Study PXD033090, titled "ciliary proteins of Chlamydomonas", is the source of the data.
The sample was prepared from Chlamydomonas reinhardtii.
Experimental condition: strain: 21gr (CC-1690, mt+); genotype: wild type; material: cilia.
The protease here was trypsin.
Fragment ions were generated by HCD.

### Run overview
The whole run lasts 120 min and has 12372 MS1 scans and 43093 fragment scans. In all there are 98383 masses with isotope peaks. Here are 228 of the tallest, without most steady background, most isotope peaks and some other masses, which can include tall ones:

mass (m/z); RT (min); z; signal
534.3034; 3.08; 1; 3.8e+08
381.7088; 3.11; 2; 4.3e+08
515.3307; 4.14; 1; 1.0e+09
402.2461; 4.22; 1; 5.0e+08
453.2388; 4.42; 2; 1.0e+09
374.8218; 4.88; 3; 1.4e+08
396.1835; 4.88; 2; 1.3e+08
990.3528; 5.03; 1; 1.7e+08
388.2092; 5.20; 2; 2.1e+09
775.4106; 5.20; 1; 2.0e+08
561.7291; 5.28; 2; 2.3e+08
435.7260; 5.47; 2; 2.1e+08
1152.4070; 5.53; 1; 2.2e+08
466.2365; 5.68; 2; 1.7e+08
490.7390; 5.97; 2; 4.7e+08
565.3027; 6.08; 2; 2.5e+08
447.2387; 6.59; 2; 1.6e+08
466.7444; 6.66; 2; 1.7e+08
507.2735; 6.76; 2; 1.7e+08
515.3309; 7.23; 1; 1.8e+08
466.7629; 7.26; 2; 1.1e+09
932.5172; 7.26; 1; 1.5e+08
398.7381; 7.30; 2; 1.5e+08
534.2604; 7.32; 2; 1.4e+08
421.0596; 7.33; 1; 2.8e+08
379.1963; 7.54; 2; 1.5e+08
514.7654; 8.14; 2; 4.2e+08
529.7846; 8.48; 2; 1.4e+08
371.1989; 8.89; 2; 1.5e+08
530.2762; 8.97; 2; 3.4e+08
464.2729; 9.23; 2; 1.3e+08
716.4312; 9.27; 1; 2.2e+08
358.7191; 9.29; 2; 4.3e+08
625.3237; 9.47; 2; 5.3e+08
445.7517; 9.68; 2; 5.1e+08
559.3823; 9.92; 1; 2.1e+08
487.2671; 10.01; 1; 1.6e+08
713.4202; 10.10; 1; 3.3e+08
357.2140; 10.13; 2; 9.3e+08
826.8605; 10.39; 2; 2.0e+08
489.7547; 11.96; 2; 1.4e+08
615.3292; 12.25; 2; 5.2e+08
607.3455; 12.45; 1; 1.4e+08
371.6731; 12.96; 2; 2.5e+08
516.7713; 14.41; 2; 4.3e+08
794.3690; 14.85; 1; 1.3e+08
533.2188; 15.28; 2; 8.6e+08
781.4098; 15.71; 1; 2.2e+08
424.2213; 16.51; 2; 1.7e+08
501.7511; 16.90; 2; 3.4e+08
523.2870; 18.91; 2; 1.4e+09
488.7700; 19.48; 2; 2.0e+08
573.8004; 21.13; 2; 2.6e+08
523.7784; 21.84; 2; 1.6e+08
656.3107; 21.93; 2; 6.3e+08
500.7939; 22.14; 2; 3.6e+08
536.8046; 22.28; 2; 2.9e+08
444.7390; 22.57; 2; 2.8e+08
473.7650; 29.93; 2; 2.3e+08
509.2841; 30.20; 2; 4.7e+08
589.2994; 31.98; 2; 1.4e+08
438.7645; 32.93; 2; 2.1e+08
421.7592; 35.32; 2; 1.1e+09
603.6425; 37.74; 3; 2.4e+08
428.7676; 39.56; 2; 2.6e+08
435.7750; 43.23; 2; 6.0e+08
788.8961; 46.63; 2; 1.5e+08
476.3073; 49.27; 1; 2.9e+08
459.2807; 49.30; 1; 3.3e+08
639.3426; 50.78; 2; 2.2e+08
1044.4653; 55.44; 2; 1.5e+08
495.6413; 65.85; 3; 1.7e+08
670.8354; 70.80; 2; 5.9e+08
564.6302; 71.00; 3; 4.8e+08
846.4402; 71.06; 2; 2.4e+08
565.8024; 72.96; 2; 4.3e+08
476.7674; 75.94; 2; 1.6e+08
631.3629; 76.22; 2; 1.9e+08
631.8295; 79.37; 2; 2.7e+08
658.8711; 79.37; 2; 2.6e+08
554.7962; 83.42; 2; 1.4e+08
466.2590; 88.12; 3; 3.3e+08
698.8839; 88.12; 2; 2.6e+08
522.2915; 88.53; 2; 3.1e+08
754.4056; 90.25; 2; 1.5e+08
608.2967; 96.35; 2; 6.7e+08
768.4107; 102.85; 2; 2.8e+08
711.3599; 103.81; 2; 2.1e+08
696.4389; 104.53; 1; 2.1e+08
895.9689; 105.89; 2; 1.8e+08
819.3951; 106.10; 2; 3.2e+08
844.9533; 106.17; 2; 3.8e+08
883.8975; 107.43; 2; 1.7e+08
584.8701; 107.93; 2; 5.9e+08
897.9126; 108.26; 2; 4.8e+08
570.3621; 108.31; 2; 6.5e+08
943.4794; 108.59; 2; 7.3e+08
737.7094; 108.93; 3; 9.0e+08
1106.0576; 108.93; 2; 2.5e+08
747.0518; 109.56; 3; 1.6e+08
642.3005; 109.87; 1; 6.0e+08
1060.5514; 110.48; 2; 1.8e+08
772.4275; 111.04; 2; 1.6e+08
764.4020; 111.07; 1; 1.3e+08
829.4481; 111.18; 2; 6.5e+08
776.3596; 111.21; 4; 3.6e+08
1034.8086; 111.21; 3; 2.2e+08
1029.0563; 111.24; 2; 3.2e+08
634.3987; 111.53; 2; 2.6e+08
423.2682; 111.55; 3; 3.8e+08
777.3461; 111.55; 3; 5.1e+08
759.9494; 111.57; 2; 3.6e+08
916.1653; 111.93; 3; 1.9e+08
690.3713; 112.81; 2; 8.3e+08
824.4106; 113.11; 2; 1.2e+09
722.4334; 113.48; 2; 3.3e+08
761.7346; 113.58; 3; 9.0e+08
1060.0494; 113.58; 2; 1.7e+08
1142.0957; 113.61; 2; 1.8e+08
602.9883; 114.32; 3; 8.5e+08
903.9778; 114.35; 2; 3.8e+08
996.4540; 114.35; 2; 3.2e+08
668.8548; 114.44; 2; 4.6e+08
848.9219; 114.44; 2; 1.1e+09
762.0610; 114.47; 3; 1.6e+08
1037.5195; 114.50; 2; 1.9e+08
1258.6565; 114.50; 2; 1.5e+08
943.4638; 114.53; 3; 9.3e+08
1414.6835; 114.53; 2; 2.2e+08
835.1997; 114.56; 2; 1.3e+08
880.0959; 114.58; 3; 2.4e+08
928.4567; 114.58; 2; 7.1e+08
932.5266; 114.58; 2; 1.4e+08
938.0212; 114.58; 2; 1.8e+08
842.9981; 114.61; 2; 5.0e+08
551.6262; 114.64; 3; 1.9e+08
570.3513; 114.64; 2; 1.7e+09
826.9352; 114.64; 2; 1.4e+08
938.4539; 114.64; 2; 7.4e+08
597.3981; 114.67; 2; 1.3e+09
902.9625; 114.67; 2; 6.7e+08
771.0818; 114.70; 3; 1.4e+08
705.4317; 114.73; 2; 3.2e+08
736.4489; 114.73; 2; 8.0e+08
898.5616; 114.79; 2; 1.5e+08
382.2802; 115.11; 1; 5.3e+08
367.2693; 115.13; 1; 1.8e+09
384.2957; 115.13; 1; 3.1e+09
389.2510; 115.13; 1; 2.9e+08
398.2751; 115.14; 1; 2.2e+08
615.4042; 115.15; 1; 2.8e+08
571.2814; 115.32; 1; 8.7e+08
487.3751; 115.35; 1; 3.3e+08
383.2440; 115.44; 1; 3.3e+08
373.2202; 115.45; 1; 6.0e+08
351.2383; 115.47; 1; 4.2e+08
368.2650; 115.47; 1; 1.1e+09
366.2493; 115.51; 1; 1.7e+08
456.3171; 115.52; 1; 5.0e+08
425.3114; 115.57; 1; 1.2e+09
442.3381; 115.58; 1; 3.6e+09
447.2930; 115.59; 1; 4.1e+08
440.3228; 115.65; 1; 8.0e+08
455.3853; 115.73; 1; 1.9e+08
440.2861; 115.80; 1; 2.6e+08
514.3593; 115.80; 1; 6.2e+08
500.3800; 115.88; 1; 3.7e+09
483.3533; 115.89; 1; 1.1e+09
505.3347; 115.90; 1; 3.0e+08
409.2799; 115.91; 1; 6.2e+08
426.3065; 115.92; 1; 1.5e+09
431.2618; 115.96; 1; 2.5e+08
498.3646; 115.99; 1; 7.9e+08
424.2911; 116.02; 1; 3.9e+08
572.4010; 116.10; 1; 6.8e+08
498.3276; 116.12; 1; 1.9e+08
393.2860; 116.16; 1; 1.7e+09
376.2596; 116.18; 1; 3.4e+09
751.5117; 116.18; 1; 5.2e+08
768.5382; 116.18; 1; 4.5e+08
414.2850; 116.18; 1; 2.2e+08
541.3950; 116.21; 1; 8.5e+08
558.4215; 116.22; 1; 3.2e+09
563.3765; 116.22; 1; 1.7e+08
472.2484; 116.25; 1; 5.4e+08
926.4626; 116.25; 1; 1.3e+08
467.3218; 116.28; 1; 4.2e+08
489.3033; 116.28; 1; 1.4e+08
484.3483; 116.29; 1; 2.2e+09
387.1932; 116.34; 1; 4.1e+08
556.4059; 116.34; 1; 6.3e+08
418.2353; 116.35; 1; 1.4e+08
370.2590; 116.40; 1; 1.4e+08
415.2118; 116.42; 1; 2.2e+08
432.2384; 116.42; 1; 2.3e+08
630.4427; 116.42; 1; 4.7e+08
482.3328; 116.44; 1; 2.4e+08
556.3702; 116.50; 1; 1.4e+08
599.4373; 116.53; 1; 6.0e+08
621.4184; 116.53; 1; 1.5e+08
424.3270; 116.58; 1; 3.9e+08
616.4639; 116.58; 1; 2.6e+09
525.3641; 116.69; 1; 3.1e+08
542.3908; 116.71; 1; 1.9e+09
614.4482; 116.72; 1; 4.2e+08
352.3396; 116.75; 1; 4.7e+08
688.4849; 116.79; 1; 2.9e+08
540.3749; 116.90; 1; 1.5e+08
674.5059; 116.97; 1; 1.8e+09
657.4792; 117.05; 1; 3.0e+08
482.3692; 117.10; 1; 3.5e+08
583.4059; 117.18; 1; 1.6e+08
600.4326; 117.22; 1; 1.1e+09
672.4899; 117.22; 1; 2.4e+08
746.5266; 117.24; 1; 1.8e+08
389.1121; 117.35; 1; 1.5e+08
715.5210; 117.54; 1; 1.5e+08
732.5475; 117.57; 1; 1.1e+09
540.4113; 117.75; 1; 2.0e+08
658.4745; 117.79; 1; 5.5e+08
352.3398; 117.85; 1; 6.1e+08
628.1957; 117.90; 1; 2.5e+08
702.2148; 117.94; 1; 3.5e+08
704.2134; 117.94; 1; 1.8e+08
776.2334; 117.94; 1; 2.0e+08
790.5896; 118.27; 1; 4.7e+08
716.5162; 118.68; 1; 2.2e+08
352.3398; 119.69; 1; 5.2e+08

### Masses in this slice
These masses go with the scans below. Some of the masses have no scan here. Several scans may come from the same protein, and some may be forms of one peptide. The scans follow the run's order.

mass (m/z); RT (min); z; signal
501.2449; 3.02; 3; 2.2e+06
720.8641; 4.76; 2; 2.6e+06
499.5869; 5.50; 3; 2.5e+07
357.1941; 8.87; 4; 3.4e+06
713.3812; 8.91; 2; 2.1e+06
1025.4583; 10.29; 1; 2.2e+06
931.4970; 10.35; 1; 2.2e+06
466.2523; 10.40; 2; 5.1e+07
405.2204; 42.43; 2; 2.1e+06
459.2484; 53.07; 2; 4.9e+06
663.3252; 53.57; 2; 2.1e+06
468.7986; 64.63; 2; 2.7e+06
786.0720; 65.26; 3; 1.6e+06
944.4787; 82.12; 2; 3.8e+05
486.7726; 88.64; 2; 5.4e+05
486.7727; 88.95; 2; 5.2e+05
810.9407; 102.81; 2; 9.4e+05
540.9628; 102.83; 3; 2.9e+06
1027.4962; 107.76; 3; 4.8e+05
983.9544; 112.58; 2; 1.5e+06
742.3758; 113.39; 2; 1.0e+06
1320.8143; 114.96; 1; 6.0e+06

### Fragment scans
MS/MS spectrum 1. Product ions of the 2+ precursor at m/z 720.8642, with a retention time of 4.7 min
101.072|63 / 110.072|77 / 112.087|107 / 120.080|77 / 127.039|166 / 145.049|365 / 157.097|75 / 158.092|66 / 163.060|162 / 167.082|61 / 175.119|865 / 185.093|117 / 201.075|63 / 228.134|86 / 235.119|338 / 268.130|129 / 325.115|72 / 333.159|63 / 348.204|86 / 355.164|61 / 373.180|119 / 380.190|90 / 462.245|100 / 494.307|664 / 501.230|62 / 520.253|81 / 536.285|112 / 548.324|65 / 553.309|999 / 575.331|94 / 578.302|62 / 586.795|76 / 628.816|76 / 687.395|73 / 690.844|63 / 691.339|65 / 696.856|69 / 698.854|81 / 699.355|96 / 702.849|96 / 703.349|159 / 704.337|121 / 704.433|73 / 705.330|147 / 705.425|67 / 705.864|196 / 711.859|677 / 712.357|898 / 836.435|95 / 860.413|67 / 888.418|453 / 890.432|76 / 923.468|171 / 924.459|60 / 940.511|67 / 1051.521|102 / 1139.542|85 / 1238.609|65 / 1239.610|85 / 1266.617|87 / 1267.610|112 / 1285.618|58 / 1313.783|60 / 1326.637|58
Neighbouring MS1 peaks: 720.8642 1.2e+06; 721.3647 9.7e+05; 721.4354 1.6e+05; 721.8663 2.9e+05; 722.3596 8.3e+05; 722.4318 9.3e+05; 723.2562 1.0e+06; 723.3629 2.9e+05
Putative peptide: PSTSQSGSRPPPSR
Match probability: 90%
From: IQ motif and ubiquitin-like domain-containing protein (CHLRE_12g502000v5, A0A2K3D359)
Ion assignments: immonium Q (101.072), immonium R-NH3 (112.087), a_2 (157.097), y_1-NH3 (158.092), b_2-H2O (167.082), y_1 (175.119), b_2 (185.093), b_3-H2O (268.130), b_4-H2O (355.164), y_9-NH3++ (462.245), b_5 (501.230), y_5-NH3 (536.285), y_5 (553.309), y_11++ (578.302), y_12++ (628.816), prec-H2O++ (711.859), prec-NH3++ (712.357), y_8-NH3 (836.435), b_9 (888.418), y_9-NH3 (923.468), y_10-NH3 (1051.521), y_12-H2O (1238.609), y_12-NH3 (1239.610), b_13 (1266.617), b_13 13C (1267.610), y_13-NH3 (1326.637)

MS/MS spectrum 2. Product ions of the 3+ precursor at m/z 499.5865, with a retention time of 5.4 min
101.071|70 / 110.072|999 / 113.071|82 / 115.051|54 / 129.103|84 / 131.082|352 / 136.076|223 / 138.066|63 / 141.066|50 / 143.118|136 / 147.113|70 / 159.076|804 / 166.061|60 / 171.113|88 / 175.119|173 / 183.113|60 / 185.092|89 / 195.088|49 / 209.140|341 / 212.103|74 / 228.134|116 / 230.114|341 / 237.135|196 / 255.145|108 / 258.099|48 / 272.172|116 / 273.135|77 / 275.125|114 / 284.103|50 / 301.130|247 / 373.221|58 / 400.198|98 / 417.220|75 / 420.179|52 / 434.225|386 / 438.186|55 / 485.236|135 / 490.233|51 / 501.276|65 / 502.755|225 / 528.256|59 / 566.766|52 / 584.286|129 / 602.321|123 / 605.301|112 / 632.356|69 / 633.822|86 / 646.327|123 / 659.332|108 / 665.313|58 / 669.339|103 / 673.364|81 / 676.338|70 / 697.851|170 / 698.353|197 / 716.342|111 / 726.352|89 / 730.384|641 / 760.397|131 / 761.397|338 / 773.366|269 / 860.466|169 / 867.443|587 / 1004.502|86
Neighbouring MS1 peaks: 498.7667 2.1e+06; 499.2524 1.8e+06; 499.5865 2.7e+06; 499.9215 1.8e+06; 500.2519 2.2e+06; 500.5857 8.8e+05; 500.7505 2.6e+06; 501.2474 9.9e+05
Putative peptide: TGAVYHHGATQTPR selected as M+1
Match probability: 99%
From: IQ motif and ubiquitin-like domain-containing protein (CHLRE_12g502000v5, A0A2K3D359)
Ion assignments: immonium Q (101.071), immonium H (110.072), a_2 (131.082), immonium Y (136.076), b_2-H2O (141.066), internal-AV-CO (143.118), b_2 (159.076), internal-AV (171.113), y_1 (175.119), internal-HG (195.088), b_3-H2O (212.103), internal-GAV (228.134), b_3 (230.114), y_2-NH3 (255.145), y_2 (272.172), internal-YH-CO (273.135), internal-HH (275.125), internal-YH (301.130), y_3 (373.221), internal-VYH (400.198), y_8++ (434.225), internal-YHH (438.186), y_4 (501.276), y_9++ (502.755), y_10++ (584.286), y_5 (602.321), y_11++ (633.822), y_12++ (669.339), y_6 (673.364), y_13++ (697.851), y_13++ 13C (698.353), y_7 (730.384), y_8 (867.443), y_9 (1004.502)

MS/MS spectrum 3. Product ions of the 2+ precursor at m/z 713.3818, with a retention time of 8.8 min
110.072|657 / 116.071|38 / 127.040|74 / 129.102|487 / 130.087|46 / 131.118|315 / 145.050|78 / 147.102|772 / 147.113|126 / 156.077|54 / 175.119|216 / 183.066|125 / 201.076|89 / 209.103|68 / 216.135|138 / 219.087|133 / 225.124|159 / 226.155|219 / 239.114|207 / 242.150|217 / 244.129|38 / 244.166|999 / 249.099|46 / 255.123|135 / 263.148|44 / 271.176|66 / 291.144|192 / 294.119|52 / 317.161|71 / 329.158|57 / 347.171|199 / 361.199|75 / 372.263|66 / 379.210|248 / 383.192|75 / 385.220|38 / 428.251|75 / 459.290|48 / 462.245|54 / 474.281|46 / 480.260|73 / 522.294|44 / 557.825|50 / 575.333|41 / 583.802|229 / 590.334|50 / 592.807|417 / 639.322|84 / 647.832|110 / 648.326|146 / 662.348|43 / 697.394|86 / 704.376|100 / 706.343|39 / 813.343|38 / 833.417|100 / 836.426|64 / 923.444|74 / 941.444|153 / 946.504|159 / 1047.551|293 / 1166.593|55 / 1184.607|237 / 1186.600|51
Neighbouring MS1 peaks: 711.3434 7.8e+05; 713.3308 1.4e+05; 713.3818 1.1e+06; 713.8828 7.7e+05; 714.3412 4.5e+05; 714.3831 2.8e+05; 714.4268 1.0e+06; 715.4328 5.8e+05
Putative peptide: IQHTLNEMSKPK
Match probability: 99%
From: IQ motif and ubiquitin-like domain-containing protein (CHLRE_12g502000v5, A0A2K3D359)
Ion assignments: immonium H (110.072), y_1-H2O (129.102), y_1-NH3 (130.087), y_1 (147.113), internal-SK (216.135), b_2-NH3 (225.124), y_2-H2O (226.155), internal-HT (239.114), b_2 (242.150), y_2 (244.166), b_3-H2O (361.199), y_3 (372.263), b_3 (379.210), y_4 (459.290), b_4-H2O (462.245), b_4 (480.260), b_5-H2O (575.333), y_10-H2O++ (583.802), y_5 (590.334), y_10++ (592.807), y_11-H2O++ (647.832), y_11-NH3++ (648.326), prec-H2O++ (704.376), y_7 (833.417), b_7 (836.426), y_8 (946.504), y_9 (1047.551), y_10-H2O (1166.593), y_10 (1184.607)

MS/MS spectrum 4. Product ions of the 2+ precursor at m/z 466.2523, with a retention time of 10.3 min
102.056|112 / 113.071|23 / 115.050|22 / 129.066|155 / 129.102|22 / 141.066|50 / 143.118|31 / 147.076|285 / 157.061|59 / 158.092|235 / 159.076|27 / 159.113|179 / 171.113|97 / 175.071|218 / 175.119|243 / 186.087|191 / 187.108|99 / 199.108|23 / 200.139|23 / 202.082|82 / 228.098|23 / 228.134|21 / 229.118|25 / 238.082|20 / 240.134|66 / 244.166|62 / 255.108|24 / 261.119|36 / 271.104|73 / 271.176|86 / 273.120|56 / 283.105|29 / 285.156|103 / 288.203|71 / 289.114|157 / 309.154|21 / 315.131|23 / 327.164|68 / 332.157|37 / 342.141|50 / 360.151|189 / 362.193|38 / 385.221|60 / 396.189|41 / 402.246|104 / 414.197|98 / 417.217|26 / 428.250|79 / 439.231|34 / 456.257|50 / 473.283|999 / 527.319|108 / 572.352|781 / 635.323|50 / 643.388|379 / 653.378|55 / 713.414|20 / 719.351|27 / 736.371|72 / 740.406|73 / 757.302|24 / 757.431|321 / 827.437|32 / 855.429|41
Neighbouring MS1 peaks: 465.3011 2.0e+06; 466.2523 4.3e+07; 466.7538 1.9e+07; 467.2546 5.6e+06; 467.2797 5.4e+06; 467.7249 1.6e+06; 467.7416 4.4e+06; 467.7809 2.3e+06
Putative peptide: SSNAVANLR
Match probability: 99%
From: Uncharacterized protein (CHLRE_02g090050v5, A0A2K3E167)
Ion assignments: internal-AV-CO (143.118), a_2 (147.076), b_2-H2O (157.061), y_1-NH3 (158.092), internal-AV (171.113), b_2 (175.071), y_1 (175.119), internal-NA (186.087), internal-NL-CO (200.139), internal-SN (202.082), internal-NL (228.134), internal-SNA-H2O (255.108), a_3 (261.119), b_3-H2O (271.104), y_2-NH3 (271.176), internal-SNA (273.120), internal-NAV (285.156), y_2 (288.203), b_3 (289.114), a_4 (332.157), b_4-H2O (342.141), b_4 (360.151), y_3-NH3 (385.221), y_3 (402.246), y_4-NH3 (456.257), y_4 (473.283), y_5 (572.352), y_6 (643.388), y_7-NH3 (740.406), y_7 (757.431), y_8-NH3 (827.437)

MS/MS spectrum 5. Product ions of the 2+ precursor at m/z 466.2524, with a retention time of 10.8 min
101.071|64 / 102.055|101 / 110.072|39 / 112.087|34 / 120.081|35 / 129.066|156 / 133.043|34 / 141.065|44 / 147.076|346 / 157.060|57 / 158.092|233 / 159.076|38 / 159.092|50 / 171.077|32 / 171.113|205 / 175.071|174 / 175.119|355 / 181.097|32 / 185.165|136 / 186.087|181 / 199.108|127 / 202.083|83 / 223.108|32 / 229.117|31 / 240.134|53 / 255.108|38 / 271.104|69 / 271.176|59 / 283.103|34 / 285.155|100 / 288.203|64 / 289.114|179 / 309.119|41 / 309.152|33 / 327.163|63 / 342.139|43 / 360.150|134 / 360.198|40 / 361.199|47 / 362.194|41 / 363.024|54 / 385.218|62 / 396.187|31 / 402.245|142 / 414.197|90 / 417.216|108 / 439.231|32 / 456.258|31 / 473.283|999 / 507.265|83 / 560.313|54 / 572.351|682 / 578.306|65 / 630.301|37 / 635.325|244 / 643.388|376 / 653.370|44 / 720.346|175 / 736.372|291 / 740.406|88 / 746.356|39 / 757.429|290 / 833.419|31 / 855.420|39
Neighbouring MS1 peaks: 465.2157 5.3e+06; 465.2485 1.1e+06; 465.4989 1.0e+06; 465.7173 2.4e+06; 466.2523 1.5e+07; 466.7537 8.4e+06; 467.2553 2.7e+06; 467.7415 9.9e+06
Same precursor as scan 4. Recurring here: scan 4's b_4, y_1, y_2, y_3, y_4, y_5, y_6 and y_7.
Putative peptide: SSNAVANLR
Match probability: 99%
From: Uncharacterized protein (CHLRE_02g090050v5, A0A2K3E167)
Ion assignments: immonium R-NH3 (112.087), a_2 (147.076), b_2-H2O (157.060), y_1-NH3 (158.092), internal-AV (171.113), b_2 (175.071), y_1 (175.119), internal-NA (186.087), internal-SN (202.083), b_3-H2O (271.104), y_2-NH3 (271.176), internal-NAV (285.155), y_2 (288.203), b_3 (289.114), b_4-H2O (342.139), b_4 (360.150), y_3-NH3 (385.218), y_3 (402.245), y_4-NH3 (456.258), y_4 (473.283), y_5 (572.351), y_6 (643.388), y_7-NH3 (740.406), y_7 (757.429)

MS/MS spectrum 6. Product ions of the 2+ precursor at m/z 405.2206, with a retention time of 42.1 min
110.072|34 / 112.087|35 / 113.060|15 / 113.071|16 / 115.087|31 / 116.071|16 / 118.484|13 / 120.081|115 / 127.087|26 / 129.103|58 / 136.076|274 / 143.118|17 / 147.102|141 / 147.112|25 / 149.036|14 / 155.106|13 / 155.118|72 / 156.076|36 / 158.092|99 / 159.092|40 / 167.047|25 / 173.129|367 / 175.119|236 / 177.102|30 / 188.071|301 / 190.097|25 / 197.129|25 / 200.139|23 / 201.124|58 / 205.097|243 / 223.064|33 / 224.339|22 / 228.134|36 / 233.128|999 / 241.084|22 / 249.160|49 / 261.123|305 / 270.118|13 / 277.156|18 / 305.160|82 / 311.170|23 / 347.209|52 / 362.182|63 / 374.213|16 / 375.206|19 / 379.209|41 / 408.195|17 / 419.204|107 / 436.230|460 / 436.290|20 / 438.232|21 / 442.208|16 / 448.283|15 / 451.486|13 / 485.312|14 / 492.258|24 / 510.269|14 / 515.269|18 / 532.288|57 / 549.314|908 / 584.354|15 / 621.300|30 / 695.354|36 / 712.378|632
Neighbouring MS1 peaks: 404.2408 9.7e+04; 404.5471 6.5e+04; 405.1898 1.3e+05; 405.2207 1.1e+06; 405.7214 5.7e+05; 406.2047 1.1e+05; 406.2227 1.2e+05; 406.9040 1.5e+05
Putative peptide: PYLGGFR
Match probability: 99%
From: IQ motif and ubiquitin-like domain-containing protein (CHLRE_12g502000v5, A0A2K3D359)
Ion assignments: immonium R-NH3 (112.087), immonium F (120.081), immonium Y (136.076), y_1-NH3 (158.092), y_1 (175.119), internal-GF-CO (177.102), internal-GF (205.097), internal-LGG (228.134), a_2 (233.128), internal-YL-CO (249.160), b_2 (261.123), internal-YL (277.156), y_2-NH3 (305.160), y_3-NH3 (362.182), y_3 (379.209), y_4-NH3 (419.204), y_4 (436.230), y_5-NH3 (532.288), y_5 (549.314), y_6-NH3 (695.354), y_6 (712.378)

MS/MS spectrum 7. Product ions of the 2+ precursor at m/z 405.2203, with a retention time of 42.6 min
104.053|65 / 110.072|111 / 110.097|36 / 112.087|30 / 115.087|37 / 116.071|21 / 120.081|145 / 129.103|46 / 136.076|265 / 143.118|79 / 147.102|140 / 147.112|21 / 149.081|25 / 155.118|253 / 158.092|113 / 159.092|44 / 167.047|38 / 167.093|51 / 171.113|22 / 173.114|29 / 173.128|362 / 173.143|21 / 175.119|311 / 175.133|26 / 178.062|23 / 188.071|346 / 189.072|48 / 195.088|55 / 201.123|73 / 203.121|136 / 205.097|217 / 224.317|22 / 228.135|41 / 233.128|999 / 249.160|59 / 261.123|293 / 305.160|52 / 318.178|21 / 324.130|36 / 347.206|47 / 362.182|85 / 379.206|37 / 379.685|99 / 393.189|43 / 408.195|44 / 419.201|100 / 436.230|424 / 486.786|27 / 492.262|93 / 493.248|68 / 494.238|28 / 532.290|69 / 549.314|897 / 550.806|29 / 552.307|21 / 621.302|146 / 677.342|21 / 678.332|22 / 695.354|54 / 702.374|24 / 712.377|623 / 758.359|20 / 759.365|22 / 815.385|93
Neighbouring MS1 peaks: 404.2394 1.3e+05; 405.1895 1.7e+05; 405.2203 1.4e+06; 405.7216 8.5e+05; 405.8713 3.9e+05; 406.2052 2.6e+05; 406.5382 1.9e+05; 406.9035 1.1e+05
The same precursor as scan 6. Recurring here: scan 6's b_2, y_1, y_3, y_4, y_5 and y_6.
Putative peptide: PYLGGFR
Match probability: 99%
From: IQ motif and ubiquitin-like domain-containing protein (CHLRE_12g502000v5, A0A2K3D359)
Ion assignments: immonium R-NH3 (112.087), immonium F (120.081), immonium Y (136.076), internal-LG-CO (143.118), y_1-NH3 (158.092), internal-LG (171.113), y_1 (175.119), internal-GF (205.097), internal-LGG (228.135), a_2 (233.128), b_2 (261.123), y_2-NH3 (305.160), y_3-NH3 (362.182), y_3 (379.206), y_4-NH3 (419.201), y_4 (436.230), y_5-NH3 (532.290), y_5 (549.314), y_6-NH3 (695.354), y_6 (712.377)

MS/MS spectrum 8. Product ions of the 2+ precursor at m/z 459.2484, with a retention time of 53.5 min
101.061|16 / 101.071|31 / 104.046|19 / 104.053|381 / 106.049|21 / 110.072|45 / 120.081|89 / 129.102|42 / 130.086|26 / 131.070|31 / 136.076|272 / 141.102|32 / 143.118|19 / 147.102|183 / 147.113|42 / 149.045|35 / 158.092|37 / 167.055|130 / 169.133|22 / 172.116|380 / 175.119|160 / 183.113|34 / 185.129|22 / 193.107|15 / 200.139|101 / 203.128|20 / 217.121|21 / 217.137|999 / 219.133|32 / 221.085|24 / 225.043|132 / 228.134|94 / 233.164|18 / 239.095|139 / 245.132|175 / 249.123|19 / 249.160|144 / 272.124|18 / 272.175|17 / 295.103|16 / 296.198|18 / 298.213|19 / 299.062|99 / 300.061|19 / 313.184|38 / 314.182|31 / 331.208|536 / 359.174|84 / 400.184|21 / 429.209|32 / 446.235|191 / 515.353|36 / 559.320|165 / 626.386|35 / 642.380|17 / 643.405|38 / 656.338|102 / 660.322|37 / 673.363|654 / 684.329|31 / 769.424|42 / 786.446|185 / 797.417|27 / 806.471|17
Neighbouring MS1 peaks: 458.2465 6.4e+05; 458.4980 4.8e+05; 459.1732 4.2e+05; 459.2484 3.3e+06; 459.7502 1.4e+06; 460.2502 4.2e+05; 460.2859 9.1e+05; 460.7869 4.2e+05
Putative peptide: MLNIDGVR
Match probability: 99%
From: Uncharacterized protein (CHLRE_02g090050v5, A0A2K3E167)
Ion assignments: immonium M (104.053), y_1-NH3 (158.092), y_1 (175.119), internal-LN-CO (200.139), a_2 (217.137), internal-LN (228.134), b_2 (245.132), internal-DGV (272.124), y_3-NH3 (314.182), y_3 (331.208), b_3 (359.174), internal-NIDG (400.184), y_4-NH3 (429.209), y_4 (446.235), y_5 (559.320), y_6-NH3 (656.338), y_6 (673.363), y_7-NH3 (769.424), y_7 (786.446)

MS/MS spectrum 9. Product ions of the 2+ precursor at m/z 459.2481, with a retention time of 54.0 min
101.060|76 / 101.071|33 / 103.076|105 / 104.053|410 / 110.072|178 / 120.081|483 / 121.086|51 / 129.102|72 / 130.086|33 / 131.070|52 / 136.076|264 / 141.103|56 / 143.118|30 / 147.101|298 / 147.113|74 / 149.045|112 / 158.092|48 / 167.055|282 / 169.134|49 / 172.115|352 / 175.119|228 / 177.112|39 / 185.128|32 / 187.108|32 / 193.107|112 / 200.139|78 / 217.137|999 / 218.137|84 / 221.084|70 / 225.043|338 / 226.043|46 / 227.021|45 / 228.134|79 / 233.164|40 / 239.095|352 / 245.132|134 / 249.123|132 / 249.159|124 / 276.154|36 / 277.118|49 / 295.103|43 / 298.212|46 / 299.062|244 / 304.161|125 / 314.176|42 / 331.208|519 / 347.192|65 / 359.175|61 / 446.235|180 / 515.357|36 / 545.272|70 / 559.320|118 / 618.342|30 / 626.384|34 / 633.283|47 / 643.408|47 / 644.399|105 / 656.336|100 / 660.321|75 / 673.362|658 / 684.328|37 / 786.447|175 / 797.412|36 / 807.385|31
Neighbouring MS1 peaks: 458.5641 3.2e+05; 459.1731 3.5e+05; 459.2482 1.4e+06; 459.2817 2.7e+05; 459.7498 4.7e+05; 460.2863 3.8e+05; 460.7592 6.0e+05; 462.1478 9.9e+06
Same precursor as scan 8. Shared peaks include scan 8's b_2, b_3, y_1, y_3, y_4, y_5, y_6 and y_7.
Putative peptide: MLNIDGVR
Match probability: 99%
From: Uncharacterized protein (CHLRE_02g090050v5, A0A2K3E167)
Ion assignments: immonium M (104.053), y_1-NH3 (158.092), y_1 (175.119), internal-LN-CO (200.139), a_2 (217.137), a_2 13C (218.137), internal-LN (228.134), b_2 (245.132), y_3 (331.208), b_3 (359.175), y_4 (446.235), y_5 (559.320), y_6-NH3 (656.336), y_6 (673.362), y_7 (786.447)

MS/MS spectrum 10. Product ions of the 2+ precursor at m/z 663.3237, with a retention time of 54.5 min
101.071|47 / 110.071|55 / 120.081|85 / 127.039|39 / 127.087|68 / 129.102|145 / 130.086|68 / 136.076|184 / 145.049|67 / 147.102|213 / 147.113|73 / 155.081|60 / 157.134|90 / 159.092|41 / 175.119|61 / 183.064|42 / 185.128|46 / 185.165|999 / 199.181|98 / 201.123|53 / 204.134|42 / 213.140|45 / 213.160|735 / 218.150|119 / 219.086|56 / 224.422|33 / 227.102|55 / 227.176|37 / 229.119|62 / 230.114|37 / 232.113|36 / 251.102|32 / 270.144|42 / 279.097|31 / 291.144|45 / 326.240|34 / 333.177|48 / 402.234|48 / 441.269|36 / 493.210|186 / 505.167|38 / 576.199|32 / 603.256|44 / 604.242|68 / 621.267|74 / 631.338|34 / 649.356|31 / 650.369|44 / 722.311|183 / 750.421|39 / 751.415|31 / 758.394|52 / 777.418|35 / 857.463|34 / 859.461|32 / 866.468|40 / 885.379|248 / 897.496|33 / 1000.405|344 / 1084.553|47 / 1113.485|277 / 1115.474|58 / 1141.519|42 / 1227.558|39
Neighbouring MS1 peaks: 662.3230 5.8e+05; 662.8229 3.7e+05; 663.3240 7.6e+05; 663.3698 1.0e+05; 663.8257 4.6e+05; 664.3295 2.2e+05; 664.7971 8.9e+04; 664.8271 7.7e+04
Putative peptide: VLLDYTQC[Carbamidomethyl]DAK
Match probability: 99%
From: IQ motif and ubiquitin-like domain-containing protein (CHLRE_12g502000v5, A0A2K3D359)
Ion assignments: immonium Q (101.071), y_1-H2O (129.102), y_1-NH3 (130.086), immonium Y (136.076), y_1 (147.113), a_2 (185.165), internal-LL-CO (199.181), y_2-NH3 (201.123), b_2 (213.160), y_2 (218.150), internal-LL (227.176), internal-LD (229.119), internal-TQ (230.114), internal-DY-CO (251.102), internal-DY (279.097), b_3 (326.240), y_3 (333.177), b_4 (441.269), y_4 (493.210), internal-TQC[Carbamidomethyl]D (505.167), y_5-H2O (603.256), y_5-NH3 (604.242), y_5 (621.267), y_6 (722.311), y_7 (885.379), y_8 (1000.405), y_9 (1113.485)

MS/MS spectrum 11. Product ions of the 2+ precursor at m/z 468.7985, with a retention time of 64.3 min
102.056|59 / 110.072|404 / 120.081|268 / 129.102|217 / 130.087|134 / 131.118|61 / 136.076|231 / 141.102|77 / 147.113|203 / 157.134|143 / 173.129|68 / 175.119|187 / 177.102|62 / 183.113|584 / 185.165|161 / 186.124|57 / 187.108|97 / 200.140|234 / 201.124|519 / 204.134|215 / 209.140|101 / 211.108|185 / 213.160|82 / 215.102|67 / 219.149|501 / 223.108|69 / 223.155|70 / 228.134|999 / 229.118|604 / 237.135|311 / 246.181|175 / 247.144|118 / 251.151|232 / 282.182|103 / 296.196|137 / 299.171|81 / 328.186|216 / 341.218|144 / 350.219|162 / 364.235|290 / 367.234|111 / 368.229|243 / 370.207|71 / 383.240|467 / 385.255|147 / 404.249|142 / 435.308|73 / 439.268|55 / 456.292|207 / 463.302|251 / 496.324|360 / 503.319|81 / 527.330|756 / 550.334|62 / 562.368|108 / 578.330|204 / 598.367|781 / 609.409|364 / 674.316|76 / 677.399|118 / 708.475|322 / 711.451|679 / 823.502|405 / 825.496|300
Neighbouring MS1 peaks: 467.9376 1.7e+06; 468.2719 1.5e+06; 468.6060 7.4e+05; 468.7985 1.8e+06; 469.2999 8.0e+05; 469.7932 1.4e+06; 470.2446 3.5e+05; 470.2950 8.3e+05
Putative peptide: LDVLLHVK
Match probability: 99%
From: IQ motif and ubiquitin-like domain-containing protein (CHLRE_12g502000v5, A0A2K3D359)
Ion assignments: immonium H (110.072), y_1-H2O (129.102), y_1-NH3 (130.087), y_1 (147.113), a_2 (201.124), b_2-H2O (211.108), b_2 (229.118), y_2 (246.181), b_3 (328.186), internal-LHV (350.219), internal-LLH (364.235), y_3 (383.240), internal-VLLH (463.302), y_4 (496.324), y_5 (609.409), y_6 (708.475), y_7 (823.502)
Likely co-fragmented peptide: INLAAAPIR, charge 2, m/z 469.79; its peaks: y_1 (175.119), b_2 (228.134), b_3 (341.218), y_3 (385.255), y_4 (456.292), y_5 (527.330), y_6 (598.367), y_7 (711.451), y_8 (825.496)

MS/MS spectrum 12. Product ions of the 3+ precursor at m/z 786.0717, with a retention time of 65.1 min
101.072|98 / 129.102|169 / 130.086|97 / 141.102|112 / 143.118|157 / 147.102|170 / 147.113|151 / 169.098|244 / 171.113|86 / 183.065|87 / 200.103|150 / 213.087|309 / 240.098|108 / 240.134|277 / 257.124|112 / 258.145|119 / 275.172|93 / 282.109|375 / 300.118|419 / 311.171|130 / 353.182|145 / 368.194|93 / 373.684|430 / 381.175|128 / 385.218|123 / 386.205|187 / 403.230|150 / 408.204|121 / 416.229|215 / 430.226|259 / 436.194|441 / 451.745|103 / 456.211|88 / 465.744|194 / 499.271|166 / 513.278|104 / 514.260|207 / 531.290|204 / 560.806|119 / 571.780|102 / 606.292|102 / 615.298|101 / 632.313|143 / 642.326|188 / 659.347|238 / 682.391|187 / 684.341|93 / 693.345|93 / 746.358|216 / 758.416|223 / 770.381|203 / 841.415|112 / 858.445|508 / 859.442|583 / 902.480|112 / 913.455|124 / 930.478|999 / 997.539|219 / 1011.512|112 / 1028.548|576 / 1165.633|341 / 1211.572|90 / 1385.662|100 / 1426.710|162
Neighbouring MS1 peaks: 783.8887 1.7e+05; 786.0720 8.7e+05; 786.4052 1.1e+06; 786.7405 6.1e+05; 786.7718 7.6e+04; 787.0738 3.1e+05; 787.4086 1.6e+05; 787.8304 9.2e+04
Putative peptide: PGSGHPVNLAPDSVGLAQQQQQK
Match probability: 99%
From: IQ motif and ubiquitin-like domain-containing protein (CHLRE_12g502000v5, A0A2K3D359)
Ion assignments: immonium Q (101.072), y_1-H2O (129.102), y_1-NH3 (130.086), internal-AP-CO (141.102), internal-GL-CO (143.118), y_1 (147.113), internal-AP (169.098), internal-GL (171.113), internal-AQ (200.103), internal-PD (213.087), internal-QQ (257.124), y_2-NH3 (258.145), y_2 (275.172), internal-PDS-H2O (282.109), internal-PDS (300.118), internal-PVN (311.171), b_8++ (373.684), y_3-H2O (385.218), y_3-NH3 (386.205), y_3 (403.230), b_9++ (430.226), b_5 (436.194), internal-PDSVG (456.211), b_10++ (465.744), y_4-H2O (513.278), y_4 (531.290), b_12++ (571.780), b_13-H2O++ (606.292), b_13++ (615.298), b_7 (632.313), y_5-NH3 (642.326), y_5 (659.347), b_15-H2O++ (684.341), b_15++ (693.345), b_8 (746.358), y_6-NH3 (770.381), y_7 (858.445), b_9 (859.442), a_10 (902.480), b_19++ (913.455), b_10 (930.478), y_9-NH3 (1011.512), y_9 (1028.548), b_13-H2O (1211.572), b_15 (1385.662), y_13 (1426.710)

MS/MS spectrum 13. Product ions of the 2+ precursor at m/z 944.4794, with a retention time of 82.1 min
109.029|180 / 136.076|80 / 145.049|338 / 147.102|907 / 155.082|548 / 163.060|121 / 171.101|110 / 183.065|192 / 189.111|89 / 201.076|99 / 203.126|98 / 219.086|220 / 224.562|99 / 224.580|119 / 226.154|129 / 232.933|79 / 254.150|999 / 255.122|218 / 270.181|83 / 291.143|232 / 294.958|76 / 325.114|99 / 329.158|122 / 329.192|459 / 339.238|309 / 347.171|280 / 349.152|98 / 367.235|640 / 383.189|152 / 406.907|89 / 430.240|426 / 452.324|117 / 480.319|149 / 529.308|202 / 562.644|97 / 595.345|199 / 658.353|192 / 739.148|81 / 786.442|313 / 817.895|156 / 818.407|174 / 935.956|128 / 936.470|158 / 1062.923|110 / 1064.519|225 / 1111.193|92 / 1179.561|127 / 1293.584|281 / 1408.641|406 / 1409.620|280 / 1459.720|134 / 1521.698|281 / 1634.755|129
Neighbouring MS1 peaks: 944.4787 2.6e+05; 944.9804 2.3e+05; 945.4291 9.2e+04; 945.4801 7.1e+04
Putative peptide: PGVLLDNDYDKEVTPGR
Match probability: 99%
From: IQ motif and ubiquitin-like domain-containing protein (CHLRE_12g502000v5, A0A2K3D359)
Ion assignments: immonium Y (136.076), b_2 (155.082), a_3 (226.154), b_3 (254.150), internal-GVL (270.181), y_3 (329.192), a_4 (339.238), b_4 (367.235), y_4 (430.240), a_5 (452.324), b_5 (480.319), y_5 (529.308), b_6 (595.345), y_6 (658.353), y_7 (786.442), y_14++ (817.895), prec-NH3++ (935.956), y_9 (1064.519), y_10 (1179.561), y_11 (1293.584), y_12 (1408.641), y_13 (1521.698)

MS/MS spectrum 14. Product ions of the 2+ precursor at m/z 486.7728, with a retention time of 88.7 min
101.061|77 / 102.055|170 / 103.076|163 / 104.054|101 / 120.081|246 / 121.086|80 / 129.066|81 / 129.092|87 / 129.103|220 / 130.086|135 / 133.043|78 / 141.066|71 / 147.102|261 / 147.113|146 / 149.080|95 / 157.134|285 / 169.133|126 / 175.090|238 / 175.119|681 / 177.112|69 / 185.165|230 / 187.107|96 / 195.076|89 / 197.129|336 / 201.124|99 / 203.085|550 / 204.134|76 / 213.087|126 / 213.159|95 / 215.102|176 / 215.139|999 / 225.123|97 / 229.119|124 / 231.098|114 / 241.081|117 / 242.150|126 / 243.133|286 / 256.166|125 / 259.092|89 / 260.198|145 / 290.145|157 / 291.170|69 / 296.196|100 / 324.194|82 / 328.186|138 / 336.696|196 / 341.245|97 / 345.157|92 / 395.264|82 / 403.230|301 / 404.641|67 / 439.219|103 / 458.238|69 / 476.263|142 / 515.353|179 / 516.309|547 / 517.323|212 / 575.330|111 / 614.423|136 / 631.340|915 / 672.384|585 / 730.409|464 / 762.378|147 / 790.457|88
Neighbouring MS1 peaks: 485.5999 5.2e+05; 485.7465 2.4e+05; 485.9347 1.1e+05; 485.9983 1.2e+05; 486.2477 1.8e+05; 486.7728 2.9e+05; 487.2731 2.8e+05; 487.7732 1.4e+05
Putative peptide: ELVDLIDR
Match probability: 99%
From: IQ motif and ubiquitin-like domain-containing protein (CHLRE_12g502000v5, A0A2K3D359)
Ion assignments: a_1 (102.055), y_1 (175.119), a_2 (215.139), b_2-H2O (225.123), b_2 (243.133), y_2 (290.145), b_3-H2O (324.194), internal-LVD (328.186), y_3 (403.230), b_4-H2O (439.219), y_4 (516.309), y_5 (631.340), y_6 (730.409)

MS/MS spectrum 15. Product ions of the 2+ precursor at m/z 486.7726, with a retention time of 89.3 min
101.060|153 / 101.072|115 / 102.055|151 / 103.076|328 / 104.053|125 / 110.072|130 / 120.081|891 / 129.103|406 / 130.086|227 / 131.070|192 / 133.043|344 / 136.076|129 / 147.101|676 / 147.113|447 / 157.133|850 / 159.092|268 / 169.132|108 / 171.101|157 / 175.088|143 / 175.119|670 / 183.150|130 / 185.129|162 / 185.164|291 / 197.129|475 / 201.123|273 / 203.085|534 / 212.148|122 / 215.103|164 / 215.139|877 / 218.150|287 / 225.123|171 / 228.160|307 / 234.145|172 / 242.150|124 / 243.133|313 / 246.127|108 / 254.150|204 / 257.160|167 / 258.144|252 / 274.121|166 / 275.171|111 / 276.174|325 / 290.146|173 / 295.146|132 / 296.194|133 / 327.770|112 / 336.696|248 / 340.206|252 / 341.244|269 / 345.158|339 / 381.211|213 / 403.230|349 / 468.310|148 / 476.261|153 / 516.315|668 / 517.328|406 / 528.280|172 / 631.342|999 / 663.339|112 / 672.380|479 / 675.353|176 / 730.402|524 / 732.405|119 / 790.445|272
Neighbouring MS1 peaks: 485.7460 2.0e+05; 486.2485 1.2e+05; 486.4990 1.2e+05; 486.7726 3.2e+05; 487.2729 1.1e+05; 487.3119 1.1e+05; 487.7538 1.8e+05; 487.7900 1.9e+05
Same precursor as scan 14. Recurring here: that scan's b_2, y_1, y_2, y_3, y_4, y_5 and y_6.
Putative peptide: ELVDLIDR
Match probability: 99%
From: IQ motif and ubiquitin-like domain-containing protein (CHLRE_12g502000v5, A0A2K3D359)
Ion assignments: a_1 (102.055), y_1 (175.119), a_2 (215.139), b_2-H2O (225.123), b_2 (243.133), y_2 (290.146), y_3 (403.230), y_4 (516.315), y_5 (631.342), y_6 (730.402)

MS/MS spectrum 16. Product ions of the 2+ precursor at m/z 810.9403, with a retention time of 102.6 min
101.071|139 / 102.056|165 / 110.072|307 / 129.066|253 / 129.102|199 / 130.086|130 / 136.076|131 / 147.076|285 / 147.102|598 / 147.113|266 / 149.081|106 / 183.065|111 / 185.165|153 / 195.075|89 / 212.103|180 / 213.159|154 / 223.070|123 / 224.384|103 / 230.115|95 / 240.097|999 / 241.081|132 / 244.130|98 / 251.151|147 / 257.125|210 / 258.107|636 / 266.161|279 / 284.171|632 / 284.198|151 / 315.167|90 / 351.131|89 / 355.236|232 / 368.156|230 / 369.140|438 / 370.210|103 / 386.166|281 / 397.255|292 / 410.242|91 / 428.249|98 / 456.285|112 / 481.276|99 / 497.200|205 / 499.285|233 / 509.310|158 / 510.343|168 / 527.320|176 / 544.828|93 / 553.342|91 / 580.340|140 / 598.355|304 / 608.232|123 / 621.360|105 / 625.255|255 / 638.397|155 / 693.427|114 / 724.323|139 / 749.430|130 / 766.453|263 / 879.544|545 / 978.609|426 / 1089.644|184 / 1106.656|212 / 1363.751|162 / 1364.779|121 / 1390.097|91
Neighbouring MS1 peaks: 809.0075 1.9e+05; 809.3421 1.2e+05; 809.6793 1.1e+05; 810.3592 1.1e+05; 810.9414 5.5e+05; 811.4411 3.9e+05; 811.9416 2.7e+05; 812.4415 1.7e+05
Putative peptide: EQEQQVLQQLLHK
Match probability: 98%
From: IQ motif and ubiquitin-like domain-containing protein (CHLRE_12g502000v5, A0A2K3D359)
Ion assignments: immonium Q (101.071), a_1 (102.056), immonium H (110.072), y_1-H2O (129.102), y_1-NH3 (130.086), y_1 (147.113), internal-VL-CO (185.165), internal-VL (213.159), a_2 (230.115), b_2-H2O (240.097), b_2-NH3 (241.081), internal-LH (251.151), internal-QQ (257.125), b_2 (258.107), y_2-H2O (266.161), y_2 (284.171), internal-QLL (355.236), internal-QEQ-H2O (368.156), b_3-H2O (369.140), internal-LQQ (370.210), internal-QEQ (386.166), y_3 (397.255), b_4-H2O (497.200), y_4 (510.343), y_5-NH3 (621.360), b_5-H2O (625.255), y_5 (638.397), b_6-H2O (724.323), y_6-NH3 (749.430), y_6 (766.453), y_7 (879.544), y_8 (978.609), y_9-NH3 (1089.644), y_9 (1106.656), y_11 (1363.751)

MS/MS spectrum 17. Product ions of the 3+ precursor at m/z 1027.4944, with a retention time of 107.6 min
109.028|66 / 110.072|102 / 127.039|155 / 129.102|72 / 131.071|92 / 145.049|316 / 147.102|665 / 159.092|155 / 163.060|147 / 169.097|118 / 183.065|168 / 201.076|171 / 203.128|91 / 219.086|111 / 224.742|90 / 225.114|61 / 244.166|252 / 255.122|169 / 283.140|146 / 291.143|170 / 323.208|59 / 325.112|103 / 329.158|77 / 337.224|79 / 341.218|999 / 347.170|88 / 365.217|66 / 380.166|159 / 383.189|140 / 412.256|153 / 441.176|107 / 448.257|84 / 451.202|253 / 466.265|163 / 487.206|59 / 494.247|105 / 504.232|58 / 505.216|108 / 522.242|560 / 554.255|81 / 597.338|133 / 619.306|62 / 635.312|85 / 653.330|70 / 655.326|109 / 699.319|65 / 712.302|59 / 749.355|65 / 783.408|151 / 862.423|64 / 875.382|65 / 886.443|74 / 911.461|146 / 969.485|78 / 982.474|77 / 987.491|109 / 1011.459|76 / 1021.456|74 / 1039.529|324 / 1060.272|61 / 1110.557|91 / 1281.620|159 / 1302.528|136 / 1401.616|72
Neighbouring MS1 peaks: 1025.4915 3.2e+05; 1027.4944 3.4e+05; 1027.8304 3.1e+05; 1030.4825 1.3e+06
Putative peptide: GNHAAAPPGITPANAGWDTGNAGAGAWGQAPPK
Match probability: 99%
From: Transmembrane protein (CHLRE_09g405250v5, A0A2K3DF75)
Ion assignments: immonium H (110.072), y_1-H2O (129.102), immonium W (159.092), internal-AP (169.097), y_2 (244.166), internal-PAN (283.140), y_3-H2O (323.208), y_3 (341.218), internal-PPGI (365.217), b_4 (380.166), y_4 (412.256), b_5 (451.202), internal-PPGIT (466.265), b_11++ (494.247), b_6-H2O (504.232), b_6-NH3 (505.216), b_6 (522.242), y_6 (597.338), b_7 (619.306), b_14++ (635.312), b_8-NH3 (699.319), y_16++ (749.355), y_7 (783.408), b_10 (886.443), y_9 (911.461), b_11-H2O (969.485), b_11 (987.491), b_22++ (1021.456), y_11 (1039.529), y_12 (1110.557), y_14 (1281.620)

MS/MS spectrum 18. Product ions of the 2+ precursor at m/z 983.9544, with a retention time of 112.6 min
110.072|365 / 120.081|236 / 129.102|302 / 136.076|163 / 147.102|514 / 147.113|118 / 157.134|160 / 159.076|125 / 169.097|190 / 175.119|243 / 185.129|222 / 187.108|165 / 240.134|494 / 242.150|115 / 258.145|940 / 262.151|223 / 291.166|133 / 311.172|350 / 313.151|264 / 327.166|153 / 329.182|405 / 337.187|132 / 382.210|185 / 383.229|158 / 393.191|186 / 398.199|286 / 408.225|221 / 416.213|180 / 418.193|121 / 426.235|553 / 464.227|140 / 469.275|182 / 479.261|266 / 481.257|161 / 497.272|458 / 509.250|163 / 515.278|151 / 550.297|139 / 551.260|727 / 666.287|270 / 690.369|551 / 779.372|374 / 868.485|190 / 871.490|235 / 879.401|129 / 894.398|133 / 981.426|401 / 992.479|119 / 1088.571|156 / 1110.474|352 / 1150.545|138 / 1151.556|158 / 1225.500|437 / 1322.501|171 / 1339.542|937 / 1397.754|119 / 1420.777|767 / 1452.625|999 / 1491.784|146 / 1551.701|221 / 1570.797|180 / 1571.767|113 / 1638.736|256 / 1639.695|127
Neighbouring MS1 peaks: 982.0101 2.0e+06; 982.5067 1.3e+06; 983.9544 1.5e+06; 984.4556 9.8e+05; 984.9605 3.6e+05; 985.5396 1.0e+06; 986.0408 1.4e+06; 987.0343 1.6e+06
Putative peptide: SGLASVLNDESDLDSAMSR
Match probability: 99%
From: Uncharacterized protein (CHLRE_02g090050v5, A0A2K3E167)
Ion assignments: internal-LA-CO (157.134), internal-AS (159.076), internal-SV-H2O (169.097), y_1 (175.119), internal-LA (185.129), internal-SV (187.108), b_3-H2O (240.134), internal-GLA (242.150), b_3 (258.145), y_2 (262.151), b_4-H2O (311.172), b_4 (329.182), y_3 (393.191), b_5-H2O (398.199), b_5 (416.213), y_4 (464.227), b_6-H2O (497.272), b_6 (515.278), y_5 (551.260), y_6 (666.287), y_7 (779.372), y_8 (894.398), y_9 (981.426), y_10 (1110.474), y_11 (1225.500), y_12 (1339.542), y_13 (1452.625), y_14 (1551.701), y_15 (1638.736)

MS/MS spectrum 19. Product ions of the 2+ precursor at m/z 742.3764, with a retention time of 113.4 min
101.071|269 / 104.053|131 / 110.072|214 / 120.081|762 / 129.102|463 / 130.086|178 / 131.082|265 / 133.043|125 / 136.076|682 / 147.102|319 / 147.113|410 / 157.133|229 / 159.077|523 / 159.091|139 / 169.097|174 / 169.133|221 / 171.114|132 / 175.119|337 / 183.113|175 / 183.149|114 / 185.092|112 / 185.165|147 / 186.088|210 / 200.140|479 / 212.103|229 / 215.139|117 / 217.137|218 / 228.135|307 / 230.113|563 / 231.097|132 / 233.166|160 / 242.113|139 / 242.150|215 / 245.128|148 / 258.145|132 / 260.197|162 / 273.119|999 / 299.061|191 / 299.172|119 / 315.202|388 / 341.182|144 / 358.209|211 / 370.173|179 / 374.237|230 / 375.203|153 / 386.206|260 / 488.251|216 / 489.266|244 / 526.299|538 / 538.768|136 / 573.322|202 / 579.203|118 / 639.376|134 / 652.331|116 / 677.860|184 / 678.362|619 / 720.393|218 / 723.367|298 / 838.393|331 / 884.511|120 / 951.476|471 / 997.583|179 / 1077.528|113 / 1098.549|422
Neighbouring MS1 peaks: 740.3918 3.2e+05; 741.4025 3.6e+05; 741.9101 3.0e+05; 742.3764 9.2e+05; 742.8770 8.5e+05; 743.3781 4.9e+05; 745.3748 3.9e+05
Putative peptide: SANLFIDAYDNIK
Match probability: 99%
From: non-specific serine/threonine protein kinase (FA2, Q8S3U7)
Ion assignments: immonium F (120.081), y_1-H2O (129.102), y_1-NH3 (130.086), a_2 (131.082), immonium Y (136.076), y_1 (147.113), b_2 (159.077), a_3 (245.128), y_2 (260.197), b_3 (273.119), internal-ANL (299.172), a_4 (358.209), y_3 (374.237), internal-NLF (375.203), b_4 (386.206), y_4 (489.266), y_5 (652.331), y_6 (723.367), y_7 (838.393), y_8 (951.476), y_9 (1098.549)

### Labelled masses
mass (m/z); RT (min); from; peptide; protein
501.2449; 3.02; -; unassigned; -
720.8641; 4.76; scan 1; PSTSQSGSRPPPSR; IQ motif and ubiquitin-like domain-containing protein (A0A2K3D359)
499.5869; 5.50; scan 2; TGAVYHHGATQTPR selected as M+1; IQ motif and ubiquitin-like domain-containing protein (A0A2K3D359)
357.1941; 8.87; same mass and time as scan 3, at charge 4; IQHTLNEMSKPK; IQ motif and ubiquitin-like domain-containing protein (A0A2K3D359)
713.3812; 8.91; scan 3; IQHTLNEMSKPK; IQ motif and ubiquitin-like domain-containing protein (A0A2K3D359)
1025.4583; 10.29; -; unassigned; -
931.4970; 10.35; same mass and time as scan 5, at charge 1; SSNAVANLR; Uncharacterized protein (A0A2K3E167)
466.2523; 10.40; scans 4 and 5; SSNAVANLR; Uncharacterized protein (A0A2K3E167)
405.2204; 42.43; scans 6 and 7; PYLGGFR; IQ motif and ubiquitin-like domain-containing protein (A0A2K3D359)
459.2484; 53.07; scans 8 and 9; MLNIDGVR; Uncharacterized protein (A0A2K3E167)
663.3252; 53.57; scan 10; VLLDYTQC[Carbamidomethyl]DAK; IQ motif and ubiquitin-like domain-containing protein (A0A2K3D359)
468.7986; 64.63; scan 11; LDVLLHVK; IQ motif and ubiquitin-like domain-containing protein (A0A2K3D359)
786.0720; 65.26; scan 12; PGSGHPVNLAPDSVGLAQQQQQK; IQ motif and ubiquitin-like domain-containing protein (A0A2K3D359)
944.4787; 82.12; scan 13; PGVLLDNDYDKEVTPGR; IQ motif and ubiquitin-like domain-containing protein (A0A2K3D359)
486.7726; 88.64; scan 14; ELVDLIDR; IQ motif and ubiquitin-like domain-containing protein (A0A2K3D359)
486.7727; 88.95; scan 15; ELVDLIDR; IQ motif and ubiquitin-like domain-containing protein (A0A2K3D359)
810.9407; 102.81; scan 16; EQEQQVLQQLLHK; IQ motif and ubiquitin-like domain-containing protein (A0A2K3D359)
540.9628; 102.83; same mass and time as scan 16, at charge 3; EQEQQVLQQLLHK; IQ motif and ubiquitin-like domain-containing protein (A0A2K3D359)
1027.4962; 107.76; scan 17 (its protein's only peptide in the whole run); GNHAAAPPGITPANAGWDTGNAGAGAWGQAPPK; Transmembrane protein (A0A2K3DF75) (rests on one peptide)
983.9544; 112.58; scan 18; SGLASVLNDESDLDSAMSR; Uncharacterized protein (A0A2K3E167)
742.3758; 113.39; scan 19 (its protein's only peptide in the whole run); SANLFIDAYDNIK; FA2 (rests on one peptide)
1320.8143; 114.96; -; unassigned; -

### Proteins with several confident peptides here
- Scans 1, 2, 3, 6, 7, 10, 11, 12, 13, 14, 15 and 16: 10 peptides of IQ motif and ubiquitin-like domain-containing protein (CHLRE_12g502000v5, A0A2K3D359). These scans cover residues 180-202, 242-255, 304-321, 325-338, 376-392, 494-506, 530-541, 582-589 and 602-609 of its 682 residues.
- Scans 4, 5, 8, 9 and 18: 3 peptides of Uncharacterized protein (CHLRE_02g090050v5, A0A2K3E167). These scans cover residues 368-386, 466-473 and 839-847 of its 856 residues.